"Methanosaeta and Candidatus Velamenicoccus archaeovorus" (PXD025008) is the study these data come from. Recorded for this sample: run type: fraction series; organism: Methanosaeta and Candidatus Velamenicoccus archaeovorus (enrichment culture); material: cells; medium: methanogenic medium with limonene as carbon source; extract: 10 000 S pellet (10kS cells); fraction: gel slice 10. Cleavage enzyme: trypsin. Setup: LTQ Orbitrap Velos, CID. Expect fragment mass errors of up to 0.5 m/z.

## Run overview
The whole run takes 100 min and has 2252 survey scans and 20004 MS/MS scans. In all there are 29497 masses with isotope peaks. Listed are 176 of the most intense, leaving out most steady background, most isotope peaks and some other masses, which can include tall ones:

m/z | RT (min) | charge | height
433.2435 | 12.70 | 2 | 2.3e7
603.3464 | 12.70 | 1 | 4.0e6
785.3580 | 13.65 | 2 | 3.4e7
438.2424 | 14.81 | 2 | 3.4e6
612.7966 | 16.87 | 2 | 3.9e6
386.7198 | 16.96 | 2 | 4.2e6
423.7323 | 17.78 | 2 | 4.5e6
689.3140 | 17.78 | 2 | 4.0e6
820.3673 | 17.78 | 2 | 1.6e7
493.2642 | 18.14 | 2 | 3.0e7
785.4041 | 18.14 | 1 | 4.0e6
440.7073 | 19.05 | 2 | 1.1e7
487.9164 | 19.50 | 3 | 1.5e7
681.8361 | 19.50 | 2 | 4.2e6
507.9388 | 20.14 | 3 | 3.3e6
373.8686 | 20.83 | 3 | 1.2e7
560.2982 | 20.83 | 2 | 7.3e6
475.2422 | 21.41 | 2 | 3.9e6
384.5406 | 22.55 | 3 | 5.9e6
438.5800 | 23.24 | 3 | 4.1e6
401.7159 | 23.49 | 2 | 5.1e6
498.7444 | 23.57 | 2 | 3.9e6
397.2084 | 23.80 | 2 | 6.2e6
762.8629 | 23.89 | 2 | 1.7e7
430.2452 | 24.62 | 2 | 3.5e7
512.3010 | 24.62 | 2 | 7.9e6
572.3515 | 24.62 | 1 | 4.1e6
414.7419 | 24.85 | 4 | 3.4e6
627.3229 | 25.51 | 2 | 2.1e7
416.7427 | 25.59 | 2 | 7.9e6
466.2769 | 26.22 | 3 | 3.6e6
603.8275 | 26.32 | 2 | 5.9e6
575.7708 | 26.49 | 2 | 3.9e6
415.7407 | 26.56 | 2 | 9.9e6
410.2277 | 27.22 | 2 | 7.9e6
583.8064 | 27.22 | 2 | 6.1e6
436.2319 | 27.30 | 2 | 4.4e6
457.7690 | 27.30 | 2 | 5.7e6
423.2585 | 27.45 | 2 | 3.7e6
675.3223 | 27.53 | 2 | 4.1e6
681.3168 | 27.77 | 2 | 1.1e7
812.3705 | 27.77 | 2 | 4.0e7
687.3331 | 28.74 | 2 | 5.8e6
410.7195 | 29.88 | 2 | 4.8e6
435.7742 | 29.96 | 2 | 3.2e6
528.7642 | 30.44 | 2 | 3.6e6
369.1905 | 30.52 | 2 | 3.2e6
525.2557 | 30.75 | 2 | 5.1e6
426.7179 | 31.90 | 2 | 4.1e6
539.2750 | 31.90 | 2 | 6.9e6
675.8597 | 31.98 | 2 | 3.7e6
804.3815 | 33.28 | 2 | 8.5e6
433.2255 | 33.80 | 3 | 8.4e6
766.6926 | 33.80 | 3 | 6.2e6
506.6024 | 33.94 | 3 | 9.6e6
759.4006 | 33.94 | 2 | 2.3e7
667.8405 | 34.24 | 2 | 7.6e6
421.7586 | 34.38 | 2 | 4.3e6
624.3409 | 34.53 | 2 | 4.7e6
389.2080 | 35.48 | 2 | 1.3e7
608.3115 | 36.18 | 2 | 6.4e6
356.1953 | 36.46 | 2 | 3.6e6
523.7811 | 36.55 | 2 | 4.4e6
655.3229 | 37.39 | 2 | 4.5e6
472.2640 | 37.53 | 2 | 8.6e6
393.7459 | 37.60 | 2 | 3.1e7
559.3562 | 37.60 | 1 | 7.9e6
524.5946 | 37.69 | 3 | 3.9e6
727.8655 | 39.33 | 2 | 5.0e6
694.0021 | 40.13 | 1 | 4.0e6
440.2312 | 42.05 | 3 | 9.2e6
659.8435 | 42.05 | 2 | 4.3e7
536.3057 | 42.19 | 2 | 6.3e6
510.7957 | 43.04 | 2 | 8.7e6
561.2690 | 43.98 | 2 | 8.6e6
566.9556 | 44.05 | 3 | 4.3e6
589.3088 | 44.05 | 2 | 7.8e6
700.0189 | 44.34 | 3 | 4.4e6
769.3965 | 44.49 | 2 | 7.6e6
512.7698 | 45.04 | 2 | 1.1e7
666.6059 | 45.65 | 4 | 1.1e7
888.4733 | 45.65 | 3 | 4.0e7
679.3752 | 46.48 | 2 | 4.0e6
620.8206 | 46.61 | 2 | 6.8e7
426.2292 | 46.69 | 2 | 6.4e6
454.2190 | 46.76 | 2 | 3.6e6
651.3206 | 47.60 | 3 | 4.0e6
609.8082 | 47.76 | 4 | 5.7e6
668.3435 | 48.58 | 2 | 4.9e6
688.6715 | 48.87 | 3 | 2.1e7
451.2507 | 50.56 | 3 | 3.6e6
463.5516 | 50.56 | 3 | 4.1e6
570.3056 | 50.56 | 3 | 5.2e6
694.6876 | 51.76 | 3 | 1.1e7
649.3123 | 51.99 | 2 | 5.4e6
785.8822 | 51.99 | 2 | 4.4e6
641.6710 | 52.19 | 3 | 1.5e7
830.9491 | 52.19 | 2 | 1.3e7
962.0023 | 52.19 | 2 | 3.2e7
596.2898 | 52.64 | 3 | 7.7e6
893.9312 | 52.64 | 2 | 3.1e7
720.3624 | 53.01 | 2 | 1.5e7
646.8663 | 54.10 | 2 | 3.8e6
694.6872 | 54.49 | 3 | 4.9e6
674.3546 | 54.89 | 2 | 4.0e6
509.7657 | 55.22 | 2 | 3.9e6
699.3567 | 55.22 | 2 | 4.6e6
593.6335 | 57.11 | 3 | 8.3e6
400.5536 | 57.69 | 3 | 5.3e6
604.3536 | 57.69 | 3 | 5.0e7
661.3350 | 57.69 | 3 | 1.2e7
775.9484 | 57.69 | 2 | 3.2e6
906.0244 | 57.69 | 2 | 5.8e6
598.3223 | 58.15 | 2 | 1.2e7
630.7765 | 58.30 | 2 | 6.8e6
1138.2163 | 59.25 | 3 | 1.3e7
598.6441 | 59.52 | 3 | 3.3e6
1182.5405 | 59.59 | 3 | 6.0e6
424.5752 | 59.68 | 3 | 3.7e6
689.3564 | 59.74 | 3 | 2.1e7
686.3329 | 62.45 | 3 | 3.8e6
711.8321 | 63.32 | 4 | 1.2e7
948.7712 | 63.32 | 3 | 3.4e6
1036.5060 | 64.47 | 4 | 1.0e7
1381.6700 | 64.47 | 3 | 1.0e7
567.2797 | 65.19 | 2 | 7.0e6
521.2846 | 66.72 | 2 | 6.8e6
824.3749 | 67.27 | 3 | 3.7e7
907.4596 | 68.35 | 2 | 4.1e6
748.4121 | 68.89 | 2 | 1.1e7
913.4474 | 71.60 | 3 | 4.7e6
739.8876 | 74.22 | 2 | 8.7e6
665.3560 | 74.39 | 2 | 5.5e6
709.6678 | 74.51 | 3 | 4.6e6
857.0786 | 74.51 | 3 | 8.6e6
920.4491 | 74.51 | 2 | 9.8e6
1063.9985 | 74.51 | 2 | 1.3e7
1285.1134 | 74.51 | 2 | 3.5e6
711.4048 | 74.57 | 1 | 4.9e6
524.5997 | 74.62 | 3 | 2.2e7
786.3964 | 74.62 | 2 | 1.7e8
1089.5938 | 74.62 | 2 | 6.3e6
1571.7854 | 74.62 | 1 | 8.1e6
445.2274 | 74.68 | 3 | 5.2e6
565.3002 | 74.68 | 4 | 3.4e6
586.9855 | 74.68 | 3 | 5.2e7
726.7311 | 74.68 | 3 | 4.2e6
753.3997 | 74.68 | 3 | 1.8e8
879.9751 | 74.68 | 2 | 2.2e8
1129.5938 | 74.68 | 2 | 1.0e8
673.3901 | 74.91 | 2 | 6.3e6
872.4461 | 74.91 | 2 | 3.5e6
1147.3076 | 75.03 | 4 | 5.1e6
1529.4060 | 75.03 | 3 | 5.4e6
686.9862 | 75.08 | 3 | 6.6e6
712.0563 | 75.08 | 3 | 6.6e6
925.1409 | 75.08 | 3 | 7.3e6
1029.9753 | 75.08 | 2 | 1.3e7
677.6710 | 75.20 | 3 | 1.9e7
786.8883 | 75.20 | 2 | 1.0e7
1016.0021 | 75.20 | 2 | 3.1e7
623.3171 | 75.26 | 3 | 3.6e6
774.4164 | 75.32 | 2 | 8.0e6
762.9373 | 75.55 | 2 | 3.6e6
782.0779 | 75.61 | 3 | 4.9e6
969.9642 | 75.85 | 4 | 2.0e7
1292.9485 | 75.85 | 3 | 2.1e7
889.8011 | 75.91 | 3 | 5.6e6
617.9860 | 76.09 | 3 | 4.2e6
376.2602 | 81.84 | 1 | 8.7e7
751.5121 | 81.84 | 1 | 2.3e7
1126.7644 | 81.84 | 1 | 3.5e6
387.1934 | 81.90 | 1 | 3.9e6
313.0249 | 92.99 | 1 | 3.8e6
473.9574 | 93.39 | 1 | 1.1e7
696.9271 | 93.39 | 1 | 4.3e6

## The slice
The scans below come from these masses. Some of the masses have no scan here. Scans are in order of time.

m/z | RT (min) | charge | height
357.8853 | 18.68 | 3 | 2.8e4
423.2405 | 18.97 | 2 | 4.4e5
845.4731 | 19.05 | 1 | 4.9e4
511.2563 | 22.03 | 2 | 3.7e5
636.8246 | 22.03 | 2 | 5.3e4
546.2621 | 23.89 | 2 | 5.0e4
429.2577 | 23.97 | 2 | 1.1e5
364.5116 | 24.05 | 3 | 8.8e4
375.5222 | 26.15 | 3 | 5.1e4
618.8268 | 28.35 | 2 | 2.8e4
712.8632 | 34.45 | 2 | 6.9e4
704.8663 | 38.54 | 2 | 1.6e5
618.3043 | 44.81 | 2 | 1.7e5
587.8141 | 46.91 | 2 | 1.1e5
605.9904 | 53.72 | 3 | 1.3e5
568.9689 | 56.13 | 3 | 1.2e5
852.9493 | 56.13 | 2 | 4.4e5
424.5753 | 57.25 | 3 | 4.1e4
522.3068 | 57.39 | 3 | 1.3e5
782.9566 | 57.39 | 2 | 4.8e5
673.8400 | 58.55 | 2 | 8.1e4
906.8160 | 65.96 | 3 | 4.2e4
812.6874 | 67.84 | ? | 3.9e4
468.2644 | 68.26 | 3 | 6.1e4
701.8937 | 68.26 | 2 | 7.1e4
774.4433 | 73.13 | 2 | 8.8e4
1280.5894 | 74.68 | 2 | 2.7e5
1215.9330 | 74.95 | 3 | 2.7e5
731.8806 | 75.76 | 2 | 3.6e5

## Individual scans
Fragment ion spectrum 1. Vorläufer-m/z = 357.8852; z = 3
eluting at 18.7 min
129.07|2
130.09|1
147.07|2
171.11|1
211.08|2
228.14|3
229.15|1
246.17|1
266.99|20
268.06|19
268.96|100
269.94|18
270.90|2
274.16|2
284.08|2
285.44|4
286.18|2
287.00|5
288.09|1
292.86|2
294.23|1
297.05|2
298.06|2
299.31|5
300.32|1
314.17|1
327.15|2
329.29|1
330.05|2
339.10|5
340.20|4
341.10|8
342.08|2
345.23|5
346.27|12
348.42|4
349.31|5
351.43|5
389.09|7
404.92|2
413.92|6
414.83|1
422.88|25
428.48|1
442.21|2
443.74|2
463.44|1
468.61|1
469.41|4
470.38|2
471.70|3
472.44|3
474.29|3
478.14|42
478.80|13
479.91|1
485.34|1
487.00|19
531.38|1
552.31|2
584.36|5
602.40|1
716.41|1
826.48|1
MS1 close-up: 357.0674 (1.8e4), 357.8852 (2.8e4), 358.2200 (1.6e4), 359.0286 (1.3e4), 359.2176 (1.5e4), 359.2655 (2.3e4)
Annotated peaks:
ion	m/z
y1 +K	147.07
y3 +VV	345.23
y4 +E	474.29
y7++ +KEL	422.88
y8++ +Q	487.00
y1-H2O	129.07
y8-H2O++ or y8-NH3++	478.14
Proposed sequence: VQKELEVVK
Probability correct: 0.99

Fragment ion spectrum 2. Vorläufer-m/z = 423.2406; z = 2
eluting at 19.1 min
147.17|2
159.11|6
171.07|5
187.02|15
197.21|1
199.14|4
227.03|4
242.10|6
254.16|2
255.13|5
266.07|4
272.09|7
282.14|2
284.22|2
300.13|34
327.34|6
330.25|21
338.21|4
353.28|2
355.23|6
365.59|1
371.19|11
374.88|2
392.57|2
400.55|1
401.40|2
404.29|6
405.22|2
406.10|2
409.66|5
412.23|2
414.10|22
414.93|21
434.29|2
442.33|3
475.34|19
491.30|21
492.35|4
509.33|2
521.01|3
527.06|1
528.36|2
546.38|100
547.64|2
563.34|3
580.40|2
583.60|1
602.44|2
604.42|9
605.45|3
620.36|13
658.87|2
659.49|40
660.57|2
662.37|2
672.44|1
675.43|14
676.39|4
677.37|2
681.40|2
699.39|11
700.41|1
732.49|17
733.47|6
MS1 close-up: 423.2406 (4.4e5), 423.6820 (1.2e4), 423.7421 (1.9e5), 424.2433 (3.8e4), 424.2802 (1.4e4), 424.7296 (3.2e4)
Annotated peaks:
ion	m/z
y1 +K	147.17
y4 +SAV	404.29
y5 +A	475.34
y6 +A	546.38
y7 +I	659.49
y7++	330.25
b2 +DA	187.02
b3 +I	300.13
b4 +A	371.19
b5 +A	442.33
b8 +SAV	699.39
b3-H2O	282.14
b8-H2O	681.40
a2	159.11
a3	272.09
precursor-H2O++	414.10
y7 isotope	660.57
b8 isotope	700.41
Proposed sequence: DAIAASAVK
Probability correct: 0.99

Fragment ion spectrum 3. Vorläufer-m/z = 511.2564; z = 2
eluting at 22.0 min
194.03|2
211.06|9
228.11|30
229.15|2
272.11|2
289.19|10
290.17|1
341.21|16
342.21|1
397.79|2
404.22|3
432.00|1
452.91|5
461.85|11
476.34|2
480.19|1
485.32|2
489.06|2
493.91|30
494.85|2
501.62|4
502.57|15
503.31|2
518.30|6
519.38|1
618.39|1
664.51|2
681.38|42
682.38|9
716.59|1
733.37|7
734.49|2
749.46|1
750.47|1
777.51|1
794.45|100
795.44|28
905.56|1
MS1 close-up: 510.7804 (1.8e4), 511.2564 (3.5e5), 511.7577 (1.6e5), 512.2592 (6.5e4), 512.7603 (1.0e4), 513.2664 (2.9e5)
Annotated peaks:
ion	m/z
y2 +NR	289.19
y3 +D	404.22
y4 +N	518.30
y5 +Y	681.38
y6 +L	794.45
y6++	397.79
y7++ +Q	461.85
b2 +VQ	228.11
b3 +L	341.21
b5 +YN	618.39
b6 +D	733.37
y7-H2O++	452.91
b2-NH3	211.06
a4	476.34
precursor-H2O++	502.57
y4 isotope	519.38
y5 isotope	682.38
b6 isotope	734.49
y6 isotope	795.44
Proposed sequence: VQLYNDNR
Probability correct: 0.99

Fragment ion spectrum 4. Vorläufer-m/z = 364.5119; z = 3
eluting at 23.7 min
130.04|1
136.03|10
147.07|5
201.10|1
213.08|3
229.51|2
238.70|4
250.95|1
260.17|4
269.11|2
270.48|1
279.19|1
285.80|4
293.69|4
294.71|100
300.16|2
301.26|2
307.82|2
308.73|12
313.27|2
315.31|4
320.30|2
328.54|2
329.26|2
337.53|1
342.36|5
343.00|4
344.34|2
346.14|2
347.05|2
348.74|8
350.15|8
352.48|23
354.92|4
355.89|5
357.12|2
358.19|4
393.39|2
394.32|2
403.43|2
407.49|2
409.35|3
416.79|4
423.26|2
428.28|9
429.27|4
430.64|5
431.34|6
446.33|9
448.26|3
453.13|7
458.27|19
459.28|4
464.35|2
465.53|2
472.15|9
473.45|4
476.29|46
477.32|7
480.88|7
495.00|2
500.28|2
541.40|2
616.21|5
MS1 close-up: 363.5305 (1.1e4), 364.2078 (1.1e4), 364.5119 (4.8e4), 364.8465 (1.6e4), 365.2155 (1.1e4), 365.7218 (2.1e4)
Annotated peaks:
ion	m/z
y1 +K	147.07
y2 +I	260.17
y4 +DT	476.29
y4++	238.70
b4	453.13
b5 +Y	616.21
b5++	308.73
y4-H2O	458.27
y8-NH3++ or y8-H2O++	472.15
imm Y	136.03
y4-H2O isotope	459.28
y4 isotope	477.32
Proposed sequence: MHSPYDTIK
Probability correct: 0.98

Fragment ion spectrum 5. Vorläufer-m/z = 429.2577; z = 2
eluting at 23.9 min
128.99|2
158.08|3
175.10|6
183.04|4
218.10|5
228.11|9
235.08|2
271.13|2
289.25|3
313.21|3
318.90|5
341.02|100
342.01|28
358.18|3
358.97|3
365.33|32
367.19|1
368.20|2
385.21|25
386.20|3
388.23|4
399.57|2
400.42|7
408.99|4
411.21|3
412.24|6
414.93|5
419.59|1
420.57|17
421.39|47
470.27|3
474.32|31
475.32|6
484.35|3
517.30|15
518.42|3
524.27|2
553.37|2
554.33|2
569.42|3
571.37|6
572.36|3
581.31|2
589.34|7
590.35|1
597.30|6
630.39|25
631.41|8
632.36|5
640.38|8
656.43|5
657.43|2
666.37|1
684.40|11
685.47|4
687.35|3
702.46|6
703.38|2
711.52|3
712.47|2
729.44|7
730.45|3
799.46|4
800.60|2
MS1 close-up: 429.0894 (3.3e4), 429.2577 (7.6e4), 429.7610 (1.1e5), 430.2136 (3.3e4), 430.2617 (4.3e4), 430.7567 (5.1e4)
Annotated peaks:
ion	m/z
y2 +AK	218.10
y3 +A	289.25
y4 +V	388.23
y5 +E	517.30
y6 +L	630.39
y7 +V	729.44
y7++	365.33
b3 +GAV	228.11
b4 +L	341.02
b5 +E	470.27
b6 +V	569.42
b7 +A	640.38
a4	313.21
precursor-H2O++	420.57
y5 isotope	518.42
y6 isotope	631.41
y7 isotope	730.45
Proposed sequence: GAVLEVAAK
Probability correct: 0.99

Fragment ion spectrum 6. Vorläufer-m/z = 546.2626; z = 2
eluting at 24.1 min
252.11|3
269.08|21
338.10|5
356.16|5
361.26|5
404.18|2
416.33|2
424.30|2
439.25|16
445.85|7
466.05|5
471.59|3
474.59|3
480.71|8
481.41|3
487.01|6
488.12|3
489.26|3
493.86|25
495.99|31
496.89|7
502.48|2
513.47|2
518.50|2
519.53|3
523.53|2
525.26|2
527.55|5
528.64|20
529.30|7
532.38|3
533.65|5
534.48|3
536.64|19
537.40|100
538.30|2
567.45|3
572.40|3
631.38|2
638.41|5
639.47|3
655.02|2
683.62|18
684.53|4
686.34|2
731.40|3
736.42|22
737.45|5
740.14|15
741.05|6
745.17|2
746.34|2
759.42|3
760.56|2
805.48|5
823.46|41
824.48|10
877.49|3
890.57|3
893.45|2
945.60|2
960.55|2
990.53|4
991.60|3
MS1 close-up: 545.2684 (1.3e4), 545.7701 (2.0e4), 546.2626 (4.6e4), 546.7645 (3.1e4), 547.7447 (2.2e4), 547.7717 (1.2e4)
Annotated peaks:
ion	m/z
y3 +TIK	361.26
y6 +PYD	736.42
y7 +S	823.46
y8 +H	960.55
y8++	480.71
b2 +MH	269.08
b3 +S	356.16
b6 +PYD	731.40
y7-H2O	805.48
b3-H2O	338.10
precursor-H2O++	537.40
y6 isotope	737.45
y7 isotope	824.48
Proposed sequence: MHSPYDTIK
Probability correct: 0.99

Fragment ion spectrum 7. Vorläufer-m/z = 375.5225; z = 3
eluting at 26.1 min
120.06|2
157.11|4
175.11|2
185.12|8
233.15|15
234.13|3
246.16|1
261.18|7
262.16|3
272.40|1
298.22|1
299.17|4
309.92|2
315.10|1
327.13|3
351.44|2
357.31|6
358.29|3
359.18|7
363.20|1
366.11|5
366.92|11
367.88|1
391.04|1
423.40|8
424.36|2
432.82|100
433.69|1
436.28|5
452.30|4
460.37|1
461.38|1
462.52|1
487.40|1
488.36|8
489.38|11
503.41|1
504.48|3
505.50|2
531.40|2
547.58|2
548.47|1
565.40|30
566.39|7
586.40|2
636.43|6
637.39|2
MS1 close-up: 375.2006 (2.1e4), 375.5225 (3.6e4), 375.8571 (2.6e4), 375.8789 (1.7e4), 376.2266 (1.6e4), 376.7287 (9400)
Annotated peaks: none
Proposed sequence: not identified

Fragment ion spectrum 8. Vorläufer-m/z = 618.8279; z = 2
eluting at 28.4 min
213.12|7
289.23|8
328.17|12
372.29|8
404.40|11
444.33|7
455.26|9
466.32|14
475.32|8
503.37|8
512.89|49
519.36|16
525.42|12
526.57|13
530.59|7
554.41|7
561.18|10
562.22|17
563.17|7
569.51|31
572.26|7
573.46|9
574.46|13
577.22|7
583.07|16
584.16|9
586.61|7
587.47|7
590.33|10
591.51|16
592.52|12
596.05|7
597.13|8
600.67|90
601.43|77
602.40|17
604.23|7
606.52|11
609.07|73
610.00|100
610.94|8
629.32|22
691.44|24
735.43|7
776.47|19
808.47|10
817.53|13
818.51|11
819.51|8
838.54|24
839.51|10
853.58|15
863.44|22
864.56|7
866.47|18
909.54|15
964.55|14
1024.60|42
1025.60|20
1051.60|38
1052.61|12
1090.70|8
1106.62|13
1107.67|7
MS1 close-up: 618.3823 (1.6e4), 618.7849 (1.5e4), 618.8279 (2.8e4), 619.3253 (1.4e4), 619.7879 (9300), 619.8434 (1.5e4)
Annotated peaks:
ion	m/z
y4	475.32
y6 +ES	691.44
y7 +F	838.54
y8 +A	909.54
y8++	455.26
y9 +D	1024.60
y9++	512.89
y10++ +L	569.51
b2 +VL	213.12
b3 +D	328.17
b10	1090.70
a8	863.44
precursor-H2O++	610.00
y7 isotope	839.51
y9 isotope	1025.60
Proposed sequence: VLDAFESEKAK
Probability correct: 0.99

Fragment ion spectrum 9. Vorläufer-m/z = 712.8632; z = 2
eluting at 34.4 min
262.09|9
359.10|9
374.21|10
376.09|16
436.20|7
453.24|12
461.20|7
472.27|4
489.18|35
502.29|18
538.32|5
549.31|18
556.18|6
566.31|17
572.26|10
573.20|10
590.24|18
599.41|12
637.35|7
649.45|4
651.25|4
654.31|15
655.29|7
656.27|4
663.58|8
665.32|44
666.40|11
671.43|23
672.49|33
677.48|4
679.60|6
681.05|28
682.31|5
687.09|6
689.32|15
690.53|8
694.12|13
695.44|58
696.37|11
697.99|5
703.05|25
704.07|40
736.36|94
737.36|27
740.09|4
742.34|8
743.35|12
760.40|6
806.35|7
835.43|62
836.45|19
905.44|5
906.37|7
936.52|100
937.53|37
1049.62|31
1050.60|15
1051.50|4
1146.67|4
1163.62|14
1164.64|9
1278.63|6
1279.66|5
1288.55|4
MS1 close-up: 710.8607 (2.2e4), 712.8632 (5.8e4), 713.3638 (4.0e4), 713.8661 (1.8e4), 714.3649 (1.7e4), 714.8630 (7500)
Annotated peaks:
ion	m/z
y4	374.21
y5 +Q	502.29
y6 +Y	665.32
y7 +A	736.36
y8 +V	835.43
y9 +T	936.52
y10 +L	1049.62
y11 +N	1163.62
b2 +M[+15.9949]N	262.09
b3 +N	376.09
b4 +L	489.18
b5 +T	590.24
b6 +V	689.32
b7 +A	760.40
b9 +YQ	1051.50
b12 +GGI	1278.63
y11-NH3	1146.67
b3-NH3	359.10
b4-NH3	472.27
b5-H2O	572.26
b7-H2O	742.34
b7-NH3	743.35
b8-H2O	905.44
b8-NH3	906.37
a4	461.20
precursor-H2O++	704.07
y6 isotope	666.40
y7 isotope	737.36
y8 isotope	836.45
y9 isotope	937.53
y10 isotope	1050.60
y11 isotope	1164.64
b12 isotope	1279.66
Proposed sequence: M[+15.9949]NNLTVAYQGGIK
Probability correct: 0.99

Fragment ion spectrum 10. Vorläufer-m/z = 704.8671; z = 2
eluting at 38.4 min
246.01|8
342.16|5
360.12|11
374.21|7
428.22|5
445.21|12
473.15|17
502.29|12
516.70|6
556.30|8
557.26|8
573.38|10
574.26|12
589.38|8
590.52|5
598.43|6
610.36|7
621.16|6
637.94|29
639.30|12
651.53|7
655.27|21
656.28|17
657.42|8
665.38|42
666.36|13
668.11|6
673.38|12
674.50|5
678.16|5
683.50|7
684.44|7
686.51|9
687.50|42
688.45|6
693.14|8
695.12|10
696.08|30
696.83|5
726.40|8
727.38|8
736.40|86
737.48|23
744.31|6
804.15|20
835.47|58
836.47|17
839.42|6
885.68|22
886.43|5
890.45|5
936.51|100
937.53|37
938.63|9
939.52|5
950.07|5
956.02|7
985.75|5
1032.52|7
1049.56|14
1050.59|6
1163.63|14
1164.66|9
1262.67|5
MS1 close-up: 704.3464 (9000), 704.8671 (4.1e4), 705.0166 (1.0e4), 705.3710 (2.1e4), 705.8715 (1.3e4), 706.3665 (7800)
Compared with scan 9, the neutral mass is about 15.99 Da lighter. Recurring here: that scan's y4, y5, y6, y7, y8, y9, y10 and y11. Shifted by that mass: scan 9's b2 to 246.01, b3 to 360.12, b4 to 473.15, b5 to 574.26, b6 to 673.38.
Annotated peaks:
ion	m/z
y4	374.21
y5 +Q	502.29
y6 +Y	665.38
y7 +A	736.40
y8 +V	835.47
y9 +T	936.51
y10 +L	1049.56
y11 +N	1163.63
y12++ +N	639.30
b2 +MN	246.01
b3 +N	360.12
b4 +L	473.15
b5 +T	574.26
b6 +V	673.38
b7 +A	744.31
b12	1262.67
y10-NH3	1032.52
y11-H2O++	573.38
b3-H2O	342.16
b5-H2O	556.30
b5-NH3	557.26
b6-H2O	655.27
b7-H2O	726.40
b8-NH3	890.45
a4	445.21
precursor-H2O++	696.08
y6 isotope	666.36
b6 isotope	674.50
y7 isotope	737.48
y8 isotope	836.47
y9 isotope	937.53
y10 isotope	1050.59
y11 isotope	1164.66
Proposed sequence: MNNLTVAYQGGIK
Probability correct: 0.99

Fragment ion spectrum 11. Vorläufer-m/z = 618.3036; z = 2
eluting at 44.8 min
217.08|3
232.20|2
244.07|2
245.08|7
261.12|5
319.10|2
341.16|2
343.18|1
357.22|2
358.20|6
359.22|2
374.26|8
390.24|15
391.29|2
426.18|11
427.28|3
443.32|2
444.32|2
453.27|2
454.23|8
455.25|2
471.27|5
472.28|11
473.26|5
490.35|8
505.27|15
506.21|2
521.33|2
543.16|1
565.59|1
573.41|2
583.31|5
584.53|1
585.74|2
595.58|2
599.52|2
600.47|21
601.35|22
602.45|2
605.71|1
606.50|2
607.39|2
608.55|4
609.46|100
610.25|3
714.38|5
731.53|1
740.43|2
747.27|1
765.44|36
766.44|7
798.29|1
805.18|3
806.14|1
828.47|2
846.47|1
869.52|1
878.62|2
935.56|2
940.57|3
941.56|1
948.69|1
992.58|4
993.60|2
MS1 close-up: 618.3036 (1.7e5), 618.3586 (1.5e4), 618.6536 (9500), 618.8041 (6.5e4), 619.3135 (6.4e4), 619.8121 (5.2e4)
Annotated peaks:
ion	m/z
y3 +SGR	319.10
y4 +A	390.24
y5 +D	505.27
y7 +FL	765.44
y8 +I	878.62
y10 +GG	992.58
b2 +QD	244.07
b4 +GG	358.20
b5 +I	471.27
y7-H2O++	374.26
b4-NH3	341.16
b5-NH3	454.23
b7-NH3	714.38
a5	443.32
b6-H2O or y6-H2O	600.47
b6-NH3 or y6-NH3	601.35
precursor-H2O++	609.46
b4 isotope	359.22
y4 isotope	391.29
b5-NH3 isotope	455.25
y5 isotope	506.21
y7 isotope	766.44
y10 isotope	993.60
Proposed sequence: QDGGIFLDASGR
Probability correct: 0.99

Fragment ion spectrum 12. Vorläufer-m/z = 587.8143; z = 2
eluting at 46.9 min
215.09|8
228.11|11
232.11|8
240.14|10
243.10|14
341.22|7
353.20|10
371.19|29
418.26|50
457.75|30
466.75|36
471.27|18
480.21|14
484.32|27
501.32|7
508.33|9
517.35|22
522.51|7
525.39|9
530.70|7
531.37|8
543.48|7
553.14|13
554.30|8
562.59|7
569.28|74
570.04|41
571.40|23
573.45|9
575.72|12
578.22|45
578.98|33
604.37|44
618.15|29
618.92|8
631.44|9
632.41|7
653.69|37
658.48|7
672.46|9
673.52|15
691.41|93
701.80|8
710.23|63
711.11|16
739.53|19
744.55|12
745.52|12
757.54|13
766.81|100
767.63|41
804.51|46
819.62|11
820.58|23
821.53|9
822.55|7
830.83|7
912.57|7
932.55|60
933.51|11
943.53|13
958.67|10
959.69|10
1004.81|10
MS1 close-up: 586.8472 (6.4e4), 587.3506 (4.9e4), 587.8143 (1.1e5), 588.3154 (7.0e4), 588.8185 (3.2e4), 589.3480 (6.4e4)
Annotated peaks:
ion	m/z
y2 +GR	232.11
y3 +W	418.26
y4 +V	517.35
y5 +S	604.37
y6 +S	691.41
y7 +L	804.51
y8 +Q	932.55
y8++	466.75
y9++ +E	531.37
b2 +IE	243.10
b3 +Q	371.19
b4 +L	484.32
b5 +S	571.40
b6 +S	658.48
b7 +V	757.54
b8 +W	943.53
y9-H2O++	522.51
b3-H2O	353.20
b7-H2O	739.53
a5	543.48
y8 isotope	933.51
Proposed sequence: IEQLSSVWGR
Probability correct: 0.99

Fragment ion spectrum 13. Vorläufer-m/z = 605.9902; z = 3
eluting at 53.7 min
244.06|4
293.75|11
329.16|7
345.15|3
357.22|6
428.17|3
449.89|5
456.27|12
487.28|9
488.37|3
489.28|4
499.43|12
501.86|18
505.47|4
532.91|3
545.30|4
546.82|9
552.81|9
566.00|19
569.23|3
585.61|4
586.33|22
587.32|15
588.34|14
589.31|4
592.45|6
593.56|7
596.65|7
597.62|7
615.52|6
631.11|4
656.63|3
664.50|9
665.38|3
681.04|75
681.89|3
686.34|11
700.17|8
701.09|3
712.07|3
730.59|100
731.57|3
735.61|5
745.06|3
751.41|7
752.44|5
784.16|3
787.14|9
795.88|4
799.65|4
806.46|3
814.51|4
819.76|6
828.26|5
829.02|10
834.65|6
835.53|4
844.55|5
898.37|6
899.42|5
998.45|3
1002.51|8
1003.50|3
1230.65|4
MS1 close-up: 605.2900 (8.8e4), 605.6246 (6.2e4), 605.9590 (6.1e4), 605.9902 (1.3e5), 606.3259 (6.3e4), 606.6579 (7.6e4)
Annotated peaks:
ion	m/z
y4	489.28
y5 +P	586.33
y5++	293.75
y7 +GY	806.46
y9 +PV	1002.51
y9++	501.86
y10++ +K	566.00
y11++ +V	615.52
y12++ +M	681.04
y13++ +V	730.59
y13+++	487.28
y14++ +I	787.14
y15++ +D	844.55
b3 +AGD	244.06
b4 +I	357.22
b5 +V	456.27
b7 +MV	686.34
b8 +K	814.51
b12	1230.65
b13++ +P	664.50
a4	329.16
y9 isotope	1003.50
Proposed sequence: AGDIVMVKPVGYPWGAR
Probability correct: 0.99

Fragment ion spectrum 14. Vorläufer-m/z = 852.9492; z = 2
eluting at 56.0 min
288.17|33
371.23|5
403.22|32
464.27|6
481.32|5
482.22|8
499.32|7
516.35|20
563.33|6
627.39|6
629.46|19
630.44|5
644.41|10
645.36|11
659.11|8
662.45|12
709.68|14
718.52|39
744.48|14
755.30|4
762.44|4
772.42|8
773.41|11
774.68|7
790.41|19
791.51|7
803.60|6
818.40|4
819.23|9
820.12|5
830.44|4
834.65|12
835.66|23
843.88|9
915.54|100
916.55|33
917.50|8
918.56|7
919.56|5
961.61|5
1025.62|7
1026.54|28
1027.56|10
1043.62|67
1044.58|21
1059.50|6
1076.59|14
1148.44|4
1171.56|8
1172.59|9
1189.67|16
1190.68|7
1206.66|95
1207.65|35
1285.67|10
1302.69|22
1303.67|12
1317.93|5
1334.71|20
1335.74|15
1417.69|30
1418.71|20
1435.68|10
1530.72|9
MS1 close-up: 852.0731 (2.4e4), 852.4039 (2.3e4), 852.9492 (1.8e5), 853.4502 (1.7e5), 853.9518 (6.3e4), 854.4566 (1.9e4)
Annotated peaks:
ion	m/z
y2 +LR	288.17
y3 +D	403.22
y4 +I	516.35
y5 +L	629.46
y6 +D	744.48
y8 +GN	915.54
y9 +Q	1043.62
y10 +Y	1206.66
y11 +Q	1334.71
y12 +T	1435.68
y12++	718.52
y14++ +GI	803.60
b4	371.23
b6 +QY	662.45
b7 +Q	790.41
b9 +GN	961.61
b10 +D	1076.59
b11 +L	1189.67
b12 +I	1302.69
b13 +D	1417.69
b14 +L	1530.72
y9-H2O	1025.62
y9-NH3	1026.54
b5-H2O	481.32
b5-NH3	482.22
b6-H2O	644.41
b6-NH3	645.36
b7-H2O	772.42
b7-NH3	773.41
b8-NH3	830.44
b10-NH3	1059.50
b11-H2O	1171.56
b11-NH3	1172.59
b12-NH3	1285.67
a7	762.44
precursor-H2O++	843.88
y5 isotope	630.44
b7 isotope	791.51
y8 isotope	916.55
y9-NH3 isotope	1027.56
y9 isotope	1044.58
b11 isotope	1190.68
y10 isotope	1207.65
b12 isotope	1303.67
y11 isotope	1335.74
Proposed sequence: VGITQYQGNDLIDLR
Probability correct: 0.99

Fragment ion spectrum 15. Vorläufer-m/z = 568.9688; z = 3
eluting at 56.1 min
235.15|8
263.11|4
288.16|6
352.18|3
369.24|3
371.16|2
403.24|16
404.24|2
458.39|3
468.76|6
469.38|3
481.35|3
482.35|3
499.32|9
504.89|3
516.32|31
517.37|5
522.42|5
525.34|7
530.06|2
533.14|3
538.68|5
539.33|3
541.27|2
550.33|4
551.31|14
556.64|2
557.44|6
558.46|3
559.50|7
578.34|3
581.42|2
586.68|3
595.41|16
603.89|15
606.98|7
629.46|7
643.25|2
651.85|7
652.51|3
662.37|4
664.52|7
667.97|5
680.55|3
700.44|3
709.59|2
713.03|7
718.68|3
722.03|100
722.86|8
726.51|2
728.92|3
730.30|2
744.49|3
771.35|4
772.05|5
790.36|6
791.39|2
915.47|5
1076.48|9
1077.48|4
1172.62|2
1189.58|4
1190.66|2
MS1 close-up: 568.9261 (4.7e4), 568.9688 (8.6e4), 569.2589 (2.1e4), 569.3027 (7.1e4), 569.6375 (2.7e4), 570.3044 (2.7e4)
The same neutral mass as scan 14, in a different charge state and at about the same time. The peaks in common include that scan's b10, b11, y2, y3, y4, y5, y6 and y8.
Annotated peaks:
ion	m/z
y2 +LR	288.16
y3 +D	403.24
y4 +I	516.32
y5 +L	629.46
y6 +D	744.49
y8 +GN	915.47
y8++	458.39
y9++ +Q	522.42
y10++ +Y	603.89
y11++ +Q	667.97
b4	371.16
b5 +Q	499.32
b6 +Y	662.37
b7 +Q	790.36
b10 +GND	1076.48
b11 +L	1189.58
b11++	595.41
b12++ +I	651.85
y6-H2O	726.51
b11-NH3	1172.62
y3 isotope	404.24
y4 isotope	517.37
b7 isotope	791.39
b10 isotope	1077.48
b11 isotope	1190.66
Proposed sequence: VGITQYQGNDLIDLR
Probability correct: 0.99

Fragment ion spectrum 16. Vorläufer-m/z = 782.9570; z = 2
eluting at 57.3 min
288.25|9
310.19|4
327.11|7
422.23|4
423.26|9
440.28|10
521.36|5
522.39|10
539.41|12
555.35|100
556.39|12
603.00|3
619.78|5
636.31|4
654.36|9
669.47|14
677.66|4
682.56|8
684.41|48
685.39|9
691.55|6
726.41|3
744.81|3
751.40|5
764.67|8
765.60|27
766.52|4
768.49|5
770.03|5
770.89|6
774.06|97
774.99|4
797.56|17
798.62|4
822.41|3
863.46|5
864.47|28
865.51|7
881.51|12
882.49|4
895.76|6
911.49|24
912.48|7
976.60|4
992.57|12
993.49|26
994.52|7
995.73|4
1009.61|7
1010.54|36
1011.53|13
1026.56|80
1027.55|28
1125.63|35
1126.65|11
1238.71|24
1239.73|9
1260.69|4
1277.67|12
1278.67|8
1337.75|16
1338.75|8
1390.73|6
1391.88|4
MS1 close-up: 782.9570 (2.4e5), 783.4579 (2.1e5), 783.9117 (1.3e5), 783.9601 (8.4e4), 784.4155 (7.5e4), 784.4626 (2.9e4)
Annotated peaks:
ion	m/z
y2 +IR	288.25
y5 +PAV	555.35
y6 +E	684.41
y7 +L	797.56
y8 +N	911.49
y9 +D	1026.56
y10 +V	1125.63
y11 +L	1238.71
y11++	619.78
y12 +V	1337.75
y12++	669.47
b3 +QVV	327.11
b4 +L	440.28
b5 +V	539.41
b6 +D	654.36
b7 +N	768.49
b8 +L	881.51
b9 +E	1010.54
b12 +PAV	1277.67
b13 +I	1390.73
y9-NH3	1009.61
b3-NH3	310.19
b4-H2O	422.23
b4-NH3	423.26
b5-H2O	521.36
b5-NH3	522.39
b6-H2O	636.31
b7-NH3	751.40
b8-H2O	863.46
b8-NH3	864.47
b9-H2O	992.57
b9-NH3	993.49
b12-NH3	1260.69
precursor-H2O++	774.06
y5 isotope	556.39
y6 isotope	685.39
y7 isotope	798.62
b8-NH3 isotope	865.51
b8 isotope	882.49
y8 isotope	912.48
b9-NH3 isotope	994.52
b9 isotope	1011.53
y9 isotope	1027.55
y10 isotope	1126.65
y11 isotope	1239.73
b12 isotope	1278.67
y12 isotope	1338.75
b13 isotope	1391.88
Proposed sequence: QVVLVDNLEPAVIR
Probability correct: 0.99

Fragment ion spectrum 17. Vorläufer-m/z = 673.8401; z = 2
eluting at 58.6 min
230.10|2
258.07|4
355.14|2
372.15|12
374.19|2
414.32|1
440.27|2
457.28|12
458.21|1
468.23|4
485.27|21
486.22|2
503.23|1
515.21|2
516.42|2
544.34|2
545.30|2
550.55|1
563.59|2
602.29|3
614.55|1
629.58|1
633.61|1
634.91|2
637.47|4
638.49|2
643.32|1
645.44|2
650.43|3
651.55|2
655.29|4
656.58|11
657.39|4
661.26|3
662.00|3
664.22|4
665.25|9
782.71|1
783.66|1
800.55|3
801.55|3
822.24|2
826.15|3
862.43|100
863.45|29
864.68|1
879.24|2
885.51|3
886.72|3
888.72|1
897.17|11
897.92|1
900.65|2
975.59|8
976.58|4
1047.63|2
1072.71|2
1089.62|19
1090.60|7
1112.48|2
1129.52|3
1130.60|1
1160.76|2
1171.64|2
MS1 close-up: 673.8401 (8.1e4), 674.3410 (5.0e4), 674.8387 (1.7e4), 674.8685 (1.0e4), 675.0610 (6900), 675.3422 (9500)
Annotated peaks:
ion	m/z
y6	650.43
y8 +PD	862.43
y9 +L	975.59
y10 +N	1089.62
b2 +WA	258.07
b3 +N	372.15
b4 +L	485.27
b10	1129.52
b4-NH3	468.23
b10-NH3	1112.48
a4	457.28
y8 isotope	863.45
y9 isotope	976.58
y10 isotope	1090.60
b10 isotope	1130.60
Proposed sequence: WANLPDFEGVAK
Probability correct: 0.99

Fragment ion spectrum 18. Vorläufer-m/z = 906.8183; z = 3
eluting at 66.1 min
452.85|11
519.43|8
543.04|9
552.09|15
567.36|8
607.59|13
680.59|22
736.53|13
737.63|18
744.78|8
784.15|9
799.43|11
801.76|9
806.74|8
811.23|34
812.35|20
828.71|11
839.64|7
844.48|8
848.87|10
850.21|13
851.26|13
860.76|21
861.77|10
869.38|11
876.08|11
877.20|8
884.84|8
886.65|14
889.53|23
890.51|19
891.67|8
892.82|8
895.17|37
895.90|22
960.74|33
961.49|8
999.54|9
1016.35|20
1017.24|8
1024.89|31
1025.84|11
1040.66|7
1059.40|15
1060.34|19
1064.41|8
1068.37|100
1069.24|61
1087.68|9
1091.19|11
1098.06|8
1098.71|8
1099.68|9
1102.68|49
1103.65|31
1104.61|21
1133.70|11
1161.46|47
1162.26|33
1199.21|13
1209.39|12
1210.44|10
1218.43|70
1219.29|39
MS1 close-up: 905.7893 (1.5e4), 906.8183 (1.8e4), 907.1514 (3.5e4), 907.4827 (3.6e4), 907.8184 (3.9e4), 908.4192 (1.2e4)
Annotated peaks:
ion	m/z
y6	736.53
y8++ +PA	452.85
y10 +PT	1102.68
y10++	552.09
y13++ +NEQ	737.63
y14++ +F	811.23
y15++ +V	860.76
y17++ +SL	960.74
y18++ +Q	1024.89
y19++ +S	1068.37
y20++ +W	1161.46
y21++ +N	1218.43
b7	799.43
b9 +SL	999.54
b10 +V	1098.71
b13++ +FNE	744.78
b19++	1040.66
b5-NH3	567.36
y12++ or b12++	680.59
b8-NH3 or y23+++	869.38
y10 isotope	1103.65
Proposed sequence: LGINWSQSLVFNEQPTPAPHTLIR
Probability correct: 0.99

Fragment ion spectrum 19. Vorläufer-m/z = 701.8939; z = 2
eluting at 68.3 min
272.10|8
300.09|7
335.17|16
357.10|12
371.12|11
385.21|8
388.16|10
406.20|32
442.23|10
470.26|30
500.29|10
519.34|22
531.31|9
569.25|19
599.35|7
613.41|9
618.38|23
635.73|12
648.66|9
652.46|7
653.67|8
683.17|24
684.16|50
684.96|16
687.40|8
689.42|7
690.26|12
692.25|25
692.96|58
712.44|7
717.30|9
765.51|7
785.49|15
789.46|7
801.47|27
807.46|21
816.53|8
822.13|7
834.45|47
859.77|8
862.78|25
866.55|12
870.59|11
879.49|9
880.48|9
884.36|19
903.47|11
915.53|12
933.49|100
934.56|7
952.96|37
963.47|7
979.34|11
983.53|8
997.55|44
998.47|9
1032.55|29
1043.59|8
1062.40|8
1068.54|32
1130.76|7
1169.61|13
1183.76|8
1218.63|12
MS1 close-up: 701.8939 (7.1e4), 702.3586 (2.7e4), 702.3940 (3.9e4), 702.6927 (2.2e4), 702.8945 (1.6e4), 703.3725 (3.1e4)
Annotated peaks:
ion	m/z
y3 +TSK	335.17
y4 +A	406.20
y5 +L	519.34
y6 +V	618.38
y8 +ES	834.45
y9 +V	933.49
y10 +V	1032.55
y12 +DA	1218.63
b3 +ALD	300.09
b4 +A	371.12
b5 +V	470.26
b6 +V	569.25
b8 +ES	785.49
b9 +V	884.36
b10 +L	997.55
b11 +A	1068.54
b12 +T	1169.61
y4-H2O	388.16
y7-H2O	687.40
y9-H2O	915.53
a3	272.10
a5	442.23
precursor-H2O++	692.96
y9 isotope	934.56
b10 isotope	998.47
Proposed sequence: ALDAVVESVLATSK
Probability correct: 0.99

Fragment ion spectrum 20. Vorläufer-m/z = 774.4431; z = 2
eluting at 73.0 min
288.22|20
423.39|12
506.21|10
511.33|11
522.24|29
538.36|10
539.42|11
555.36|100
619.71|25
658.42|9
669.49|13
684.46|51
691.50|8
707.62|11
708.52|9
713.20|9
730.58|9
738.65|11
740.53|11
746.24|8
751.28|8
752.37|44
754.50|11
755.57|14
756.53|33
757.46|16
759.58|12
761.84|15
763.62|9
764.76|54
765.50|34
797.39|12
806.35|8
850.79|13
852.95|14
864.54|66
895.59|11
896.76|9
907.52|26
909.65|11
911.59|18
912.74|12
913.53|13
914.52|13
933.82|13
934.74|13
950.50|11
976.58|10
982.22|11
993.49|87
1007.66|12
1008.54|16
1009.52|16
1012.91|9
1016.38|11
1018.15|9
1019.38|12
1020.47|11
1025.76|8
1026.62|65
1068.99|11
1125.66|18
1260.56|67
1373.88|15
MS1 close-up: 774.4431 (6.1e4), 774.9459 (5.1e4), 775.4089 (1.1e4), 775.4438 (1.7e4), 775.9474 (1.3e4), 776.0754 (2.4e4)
Compared with scan 16, this peptide measures about 17.03 Da lighter. Shared peaks include scan 16's y2, y5, y6, y7, y8, y9, y10 and y12++. Moved by the same mass: scan 16's b4 to 423.39, b5 to 522.24, b7 to 751.28, b8 to 864.54, b9 to 993.49.
Annotated peaks:
ion	m/z
y2 +IR	288.22
y5 +PAV	555.36
y6 +E	684.46
y7 +L	797.39
y8 +N	911.59
y9 +D	1026.62
y10 +V	1125.66
y12++ +VL	669.49
b4	423.39
b5 +V	522.24
b7 +DN	751.28
b8 +L	864.54
b9 +E	993.49
b13	1373.88
y5-NH3	538.36
y9-H2O	1008.54
y9-NH3	1009.52
b9-NH3	976.58
precursor-H2O++	765.50
y8 isotope	912.74
Proposed sequence: [-17.0265]-QVVLVDNLEPAVIR
Probability correct: 0.99

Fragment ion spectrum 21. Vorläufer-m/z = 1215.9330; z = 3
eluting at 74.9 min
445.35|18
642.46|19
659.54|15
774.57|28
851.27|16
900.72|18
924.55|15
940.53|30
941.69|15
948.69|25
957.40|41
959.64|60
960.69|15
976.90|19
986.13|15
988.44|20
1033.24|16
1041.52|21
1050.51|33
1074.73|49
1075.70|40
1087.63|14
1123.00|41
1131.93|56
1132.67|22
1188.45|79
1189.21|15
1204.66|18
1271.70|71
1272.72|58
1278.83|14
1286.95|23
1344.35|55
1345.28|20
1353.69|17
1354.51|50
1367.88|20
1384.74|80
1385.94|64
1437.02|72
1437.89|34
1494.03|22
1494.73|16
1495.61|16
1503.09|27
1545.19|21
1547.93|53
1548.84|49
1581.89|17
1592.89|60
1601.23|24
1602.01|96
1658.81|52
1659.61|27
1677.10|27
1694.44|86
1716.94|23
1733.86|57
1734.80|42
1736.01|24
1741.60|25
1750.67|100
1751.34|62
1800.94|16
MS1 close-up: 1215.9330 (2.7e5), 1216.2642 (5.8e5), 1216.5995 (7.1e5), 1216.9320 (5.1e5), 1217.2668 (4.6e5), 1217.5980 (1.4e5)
Annotated peaks:
ion	m/z
y4	445.35
y6 +TL	659.54
y9 +NAD	959.64
y10 +D	1074.73
y12 +YF	1384.74
y13 +Y	1547.93
y15 +GE	1733.86
y18++ +FAL	1033.24
y22++	1188.45
y25++ +PYA	1353.69
y28++ +PNS	1503.09
b6	642.46
b9 +PNS	940.53
b12 +PYA	1271.70
b16	1581.89
b18++ +FA	900.72
b19++ +L	957.40
b21++ +GE	1050.51
b22++ +Y	1131.93
b24++ +YF	1286.95
b25++ +D	1344.35
b27++ +NA	1437.02
b29++ +DT	1545.19
b30++ +L	1601.23
b33++ +NAI	1750.67
y15-NH3	1716.94
b33-H2O++	1741.60
y7 or y13++	774.57
y28-H2O++ or b28++	1494.03
b9 isotope	941.69
y9 isotope	960.69
y10 isotope	1075.70
b12 isotope	1272.72
y12 isotope	1385.94
y13 isotope	1548.84
y15 isotope	1734.80
Proposed sequence: AIVKDDPNSPYAPAAAFALGEYYFDNADTLNAIK
Probability correct: 0.90

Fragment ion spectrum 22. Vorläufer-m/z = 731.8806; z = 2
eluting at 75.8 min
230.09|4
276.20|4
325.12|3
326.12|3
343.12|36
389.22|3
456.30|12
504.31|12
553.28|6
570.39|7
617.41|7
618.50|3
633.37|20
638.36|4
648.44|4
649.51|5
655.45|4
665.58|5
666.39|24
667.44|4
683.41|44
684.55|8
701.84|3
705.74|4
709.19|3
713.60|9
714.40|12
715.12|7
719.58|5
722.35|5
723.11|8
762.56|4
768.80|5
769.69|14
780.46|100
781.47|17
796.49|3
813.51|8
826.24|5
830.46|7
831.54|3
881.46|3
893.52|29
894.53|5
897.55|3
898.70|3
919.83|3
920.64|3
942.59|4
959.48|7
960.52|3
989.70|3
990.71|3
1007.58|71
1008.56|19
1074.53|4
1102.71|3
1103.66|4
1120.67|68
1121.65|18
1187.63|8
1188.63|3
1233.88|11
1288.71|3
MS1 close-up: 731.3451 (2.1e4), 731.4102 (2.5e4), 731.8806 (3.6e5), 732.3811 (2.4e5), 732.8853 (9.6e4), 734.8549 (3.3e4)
Annotated peaks:
ion	m/z
y2 +TR	276.20
y3 +L	389.22
y4 +D	504.31
y5 +E	633.37
y6 +F	780.46
y7 +I	893.52
y8 +N	1007.58
y9 +L	1120.67
y10 +I	1233.88
y10++	617.41
b2 +ND	230.09
b3 +I	343.12
b4 +L	456.30
b5 +N	570.39
b6 +I	683.41
b7 +F	830.46
b8 +E	959.48
b9 +D	1074.53
b10 +L	1187.63
b11 +T	1288.71
y9-H2O	1102.71
y9-NH3	1103.66
b3-H2O	325.12
b3-NH3	326.12
b5-NH3	553.28
b6-NH3	666.39
b7-NH3	813.51
b8-NH3	942.59
a6	655.45
precursor-H2O++	723.11
b6-NH3 isotope	667.44
b6 isotope	684.55
y6 isotope	781.47
b7 isotope	831.54
y7 isotope	894.53
b8 isotope	960.52
y8 isotope	1008.56
y9 isotope	1121.65
b10 isotope	1188.63
Proposed sequence: NDILNIFEDLTR
Probability correct: 0.99

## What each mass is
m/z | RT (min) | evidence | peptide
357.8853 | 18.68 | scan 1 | VQKELEVVK
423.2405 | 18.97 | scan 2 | DAIAASAVK
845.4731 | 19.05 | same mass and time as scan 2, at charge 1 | DAIAASAVK
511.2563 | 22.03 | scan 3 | VQLYNDNR
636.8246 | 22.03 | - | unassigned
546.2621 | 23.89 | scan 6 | MHSPYDTIK
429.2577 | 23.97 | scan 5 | GAVLEVAAK
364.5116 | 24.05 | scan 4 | MHSPYDTIK
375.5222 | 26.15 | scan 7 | unassigned
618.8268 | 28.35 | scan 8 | VLDAFESEKAK
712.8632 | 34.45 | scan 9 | M[+15.9949]NNLTVAYQGGIK
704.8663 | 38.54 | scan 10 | MNNLTVAYQGGIK
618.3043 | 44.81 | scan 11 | QDGGIFLDASGR
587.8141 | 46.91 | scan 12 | IEQLSSVWGR
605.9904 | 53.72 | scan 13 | AGDIVMVKPVGYPWGAR
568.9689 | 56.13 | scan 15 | VGITQYQGNDLIDLR
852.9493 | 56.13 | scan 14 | VGITQYQGNDLIDLR
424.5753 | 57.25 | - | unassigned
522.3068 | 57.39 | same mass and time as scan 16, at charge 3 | QVVLVDNLEPAVIR
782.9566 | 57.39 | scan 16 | QVVLVDNLEPAVIR
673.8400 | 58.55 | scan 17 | WANLPDFEGVAK
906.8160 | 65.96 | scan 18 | LGINWSQSLVFNEQPTPAPHTLIR
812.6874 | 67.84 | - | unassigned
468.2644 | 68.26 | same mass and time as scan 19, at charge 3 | ALDAVVESVLATSK
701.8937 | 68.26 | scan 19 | ALDAVVESVLATSK
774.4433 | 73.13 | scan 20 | [-17.0265]-QVVLVDNLEPAVIR
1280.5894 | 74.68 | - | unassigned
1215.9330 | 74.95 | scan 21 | AIVKDDPNSPYAPAAAFALGEYYFDNADTLNAIK
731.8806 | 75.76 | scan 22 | NDILNIFEDLTR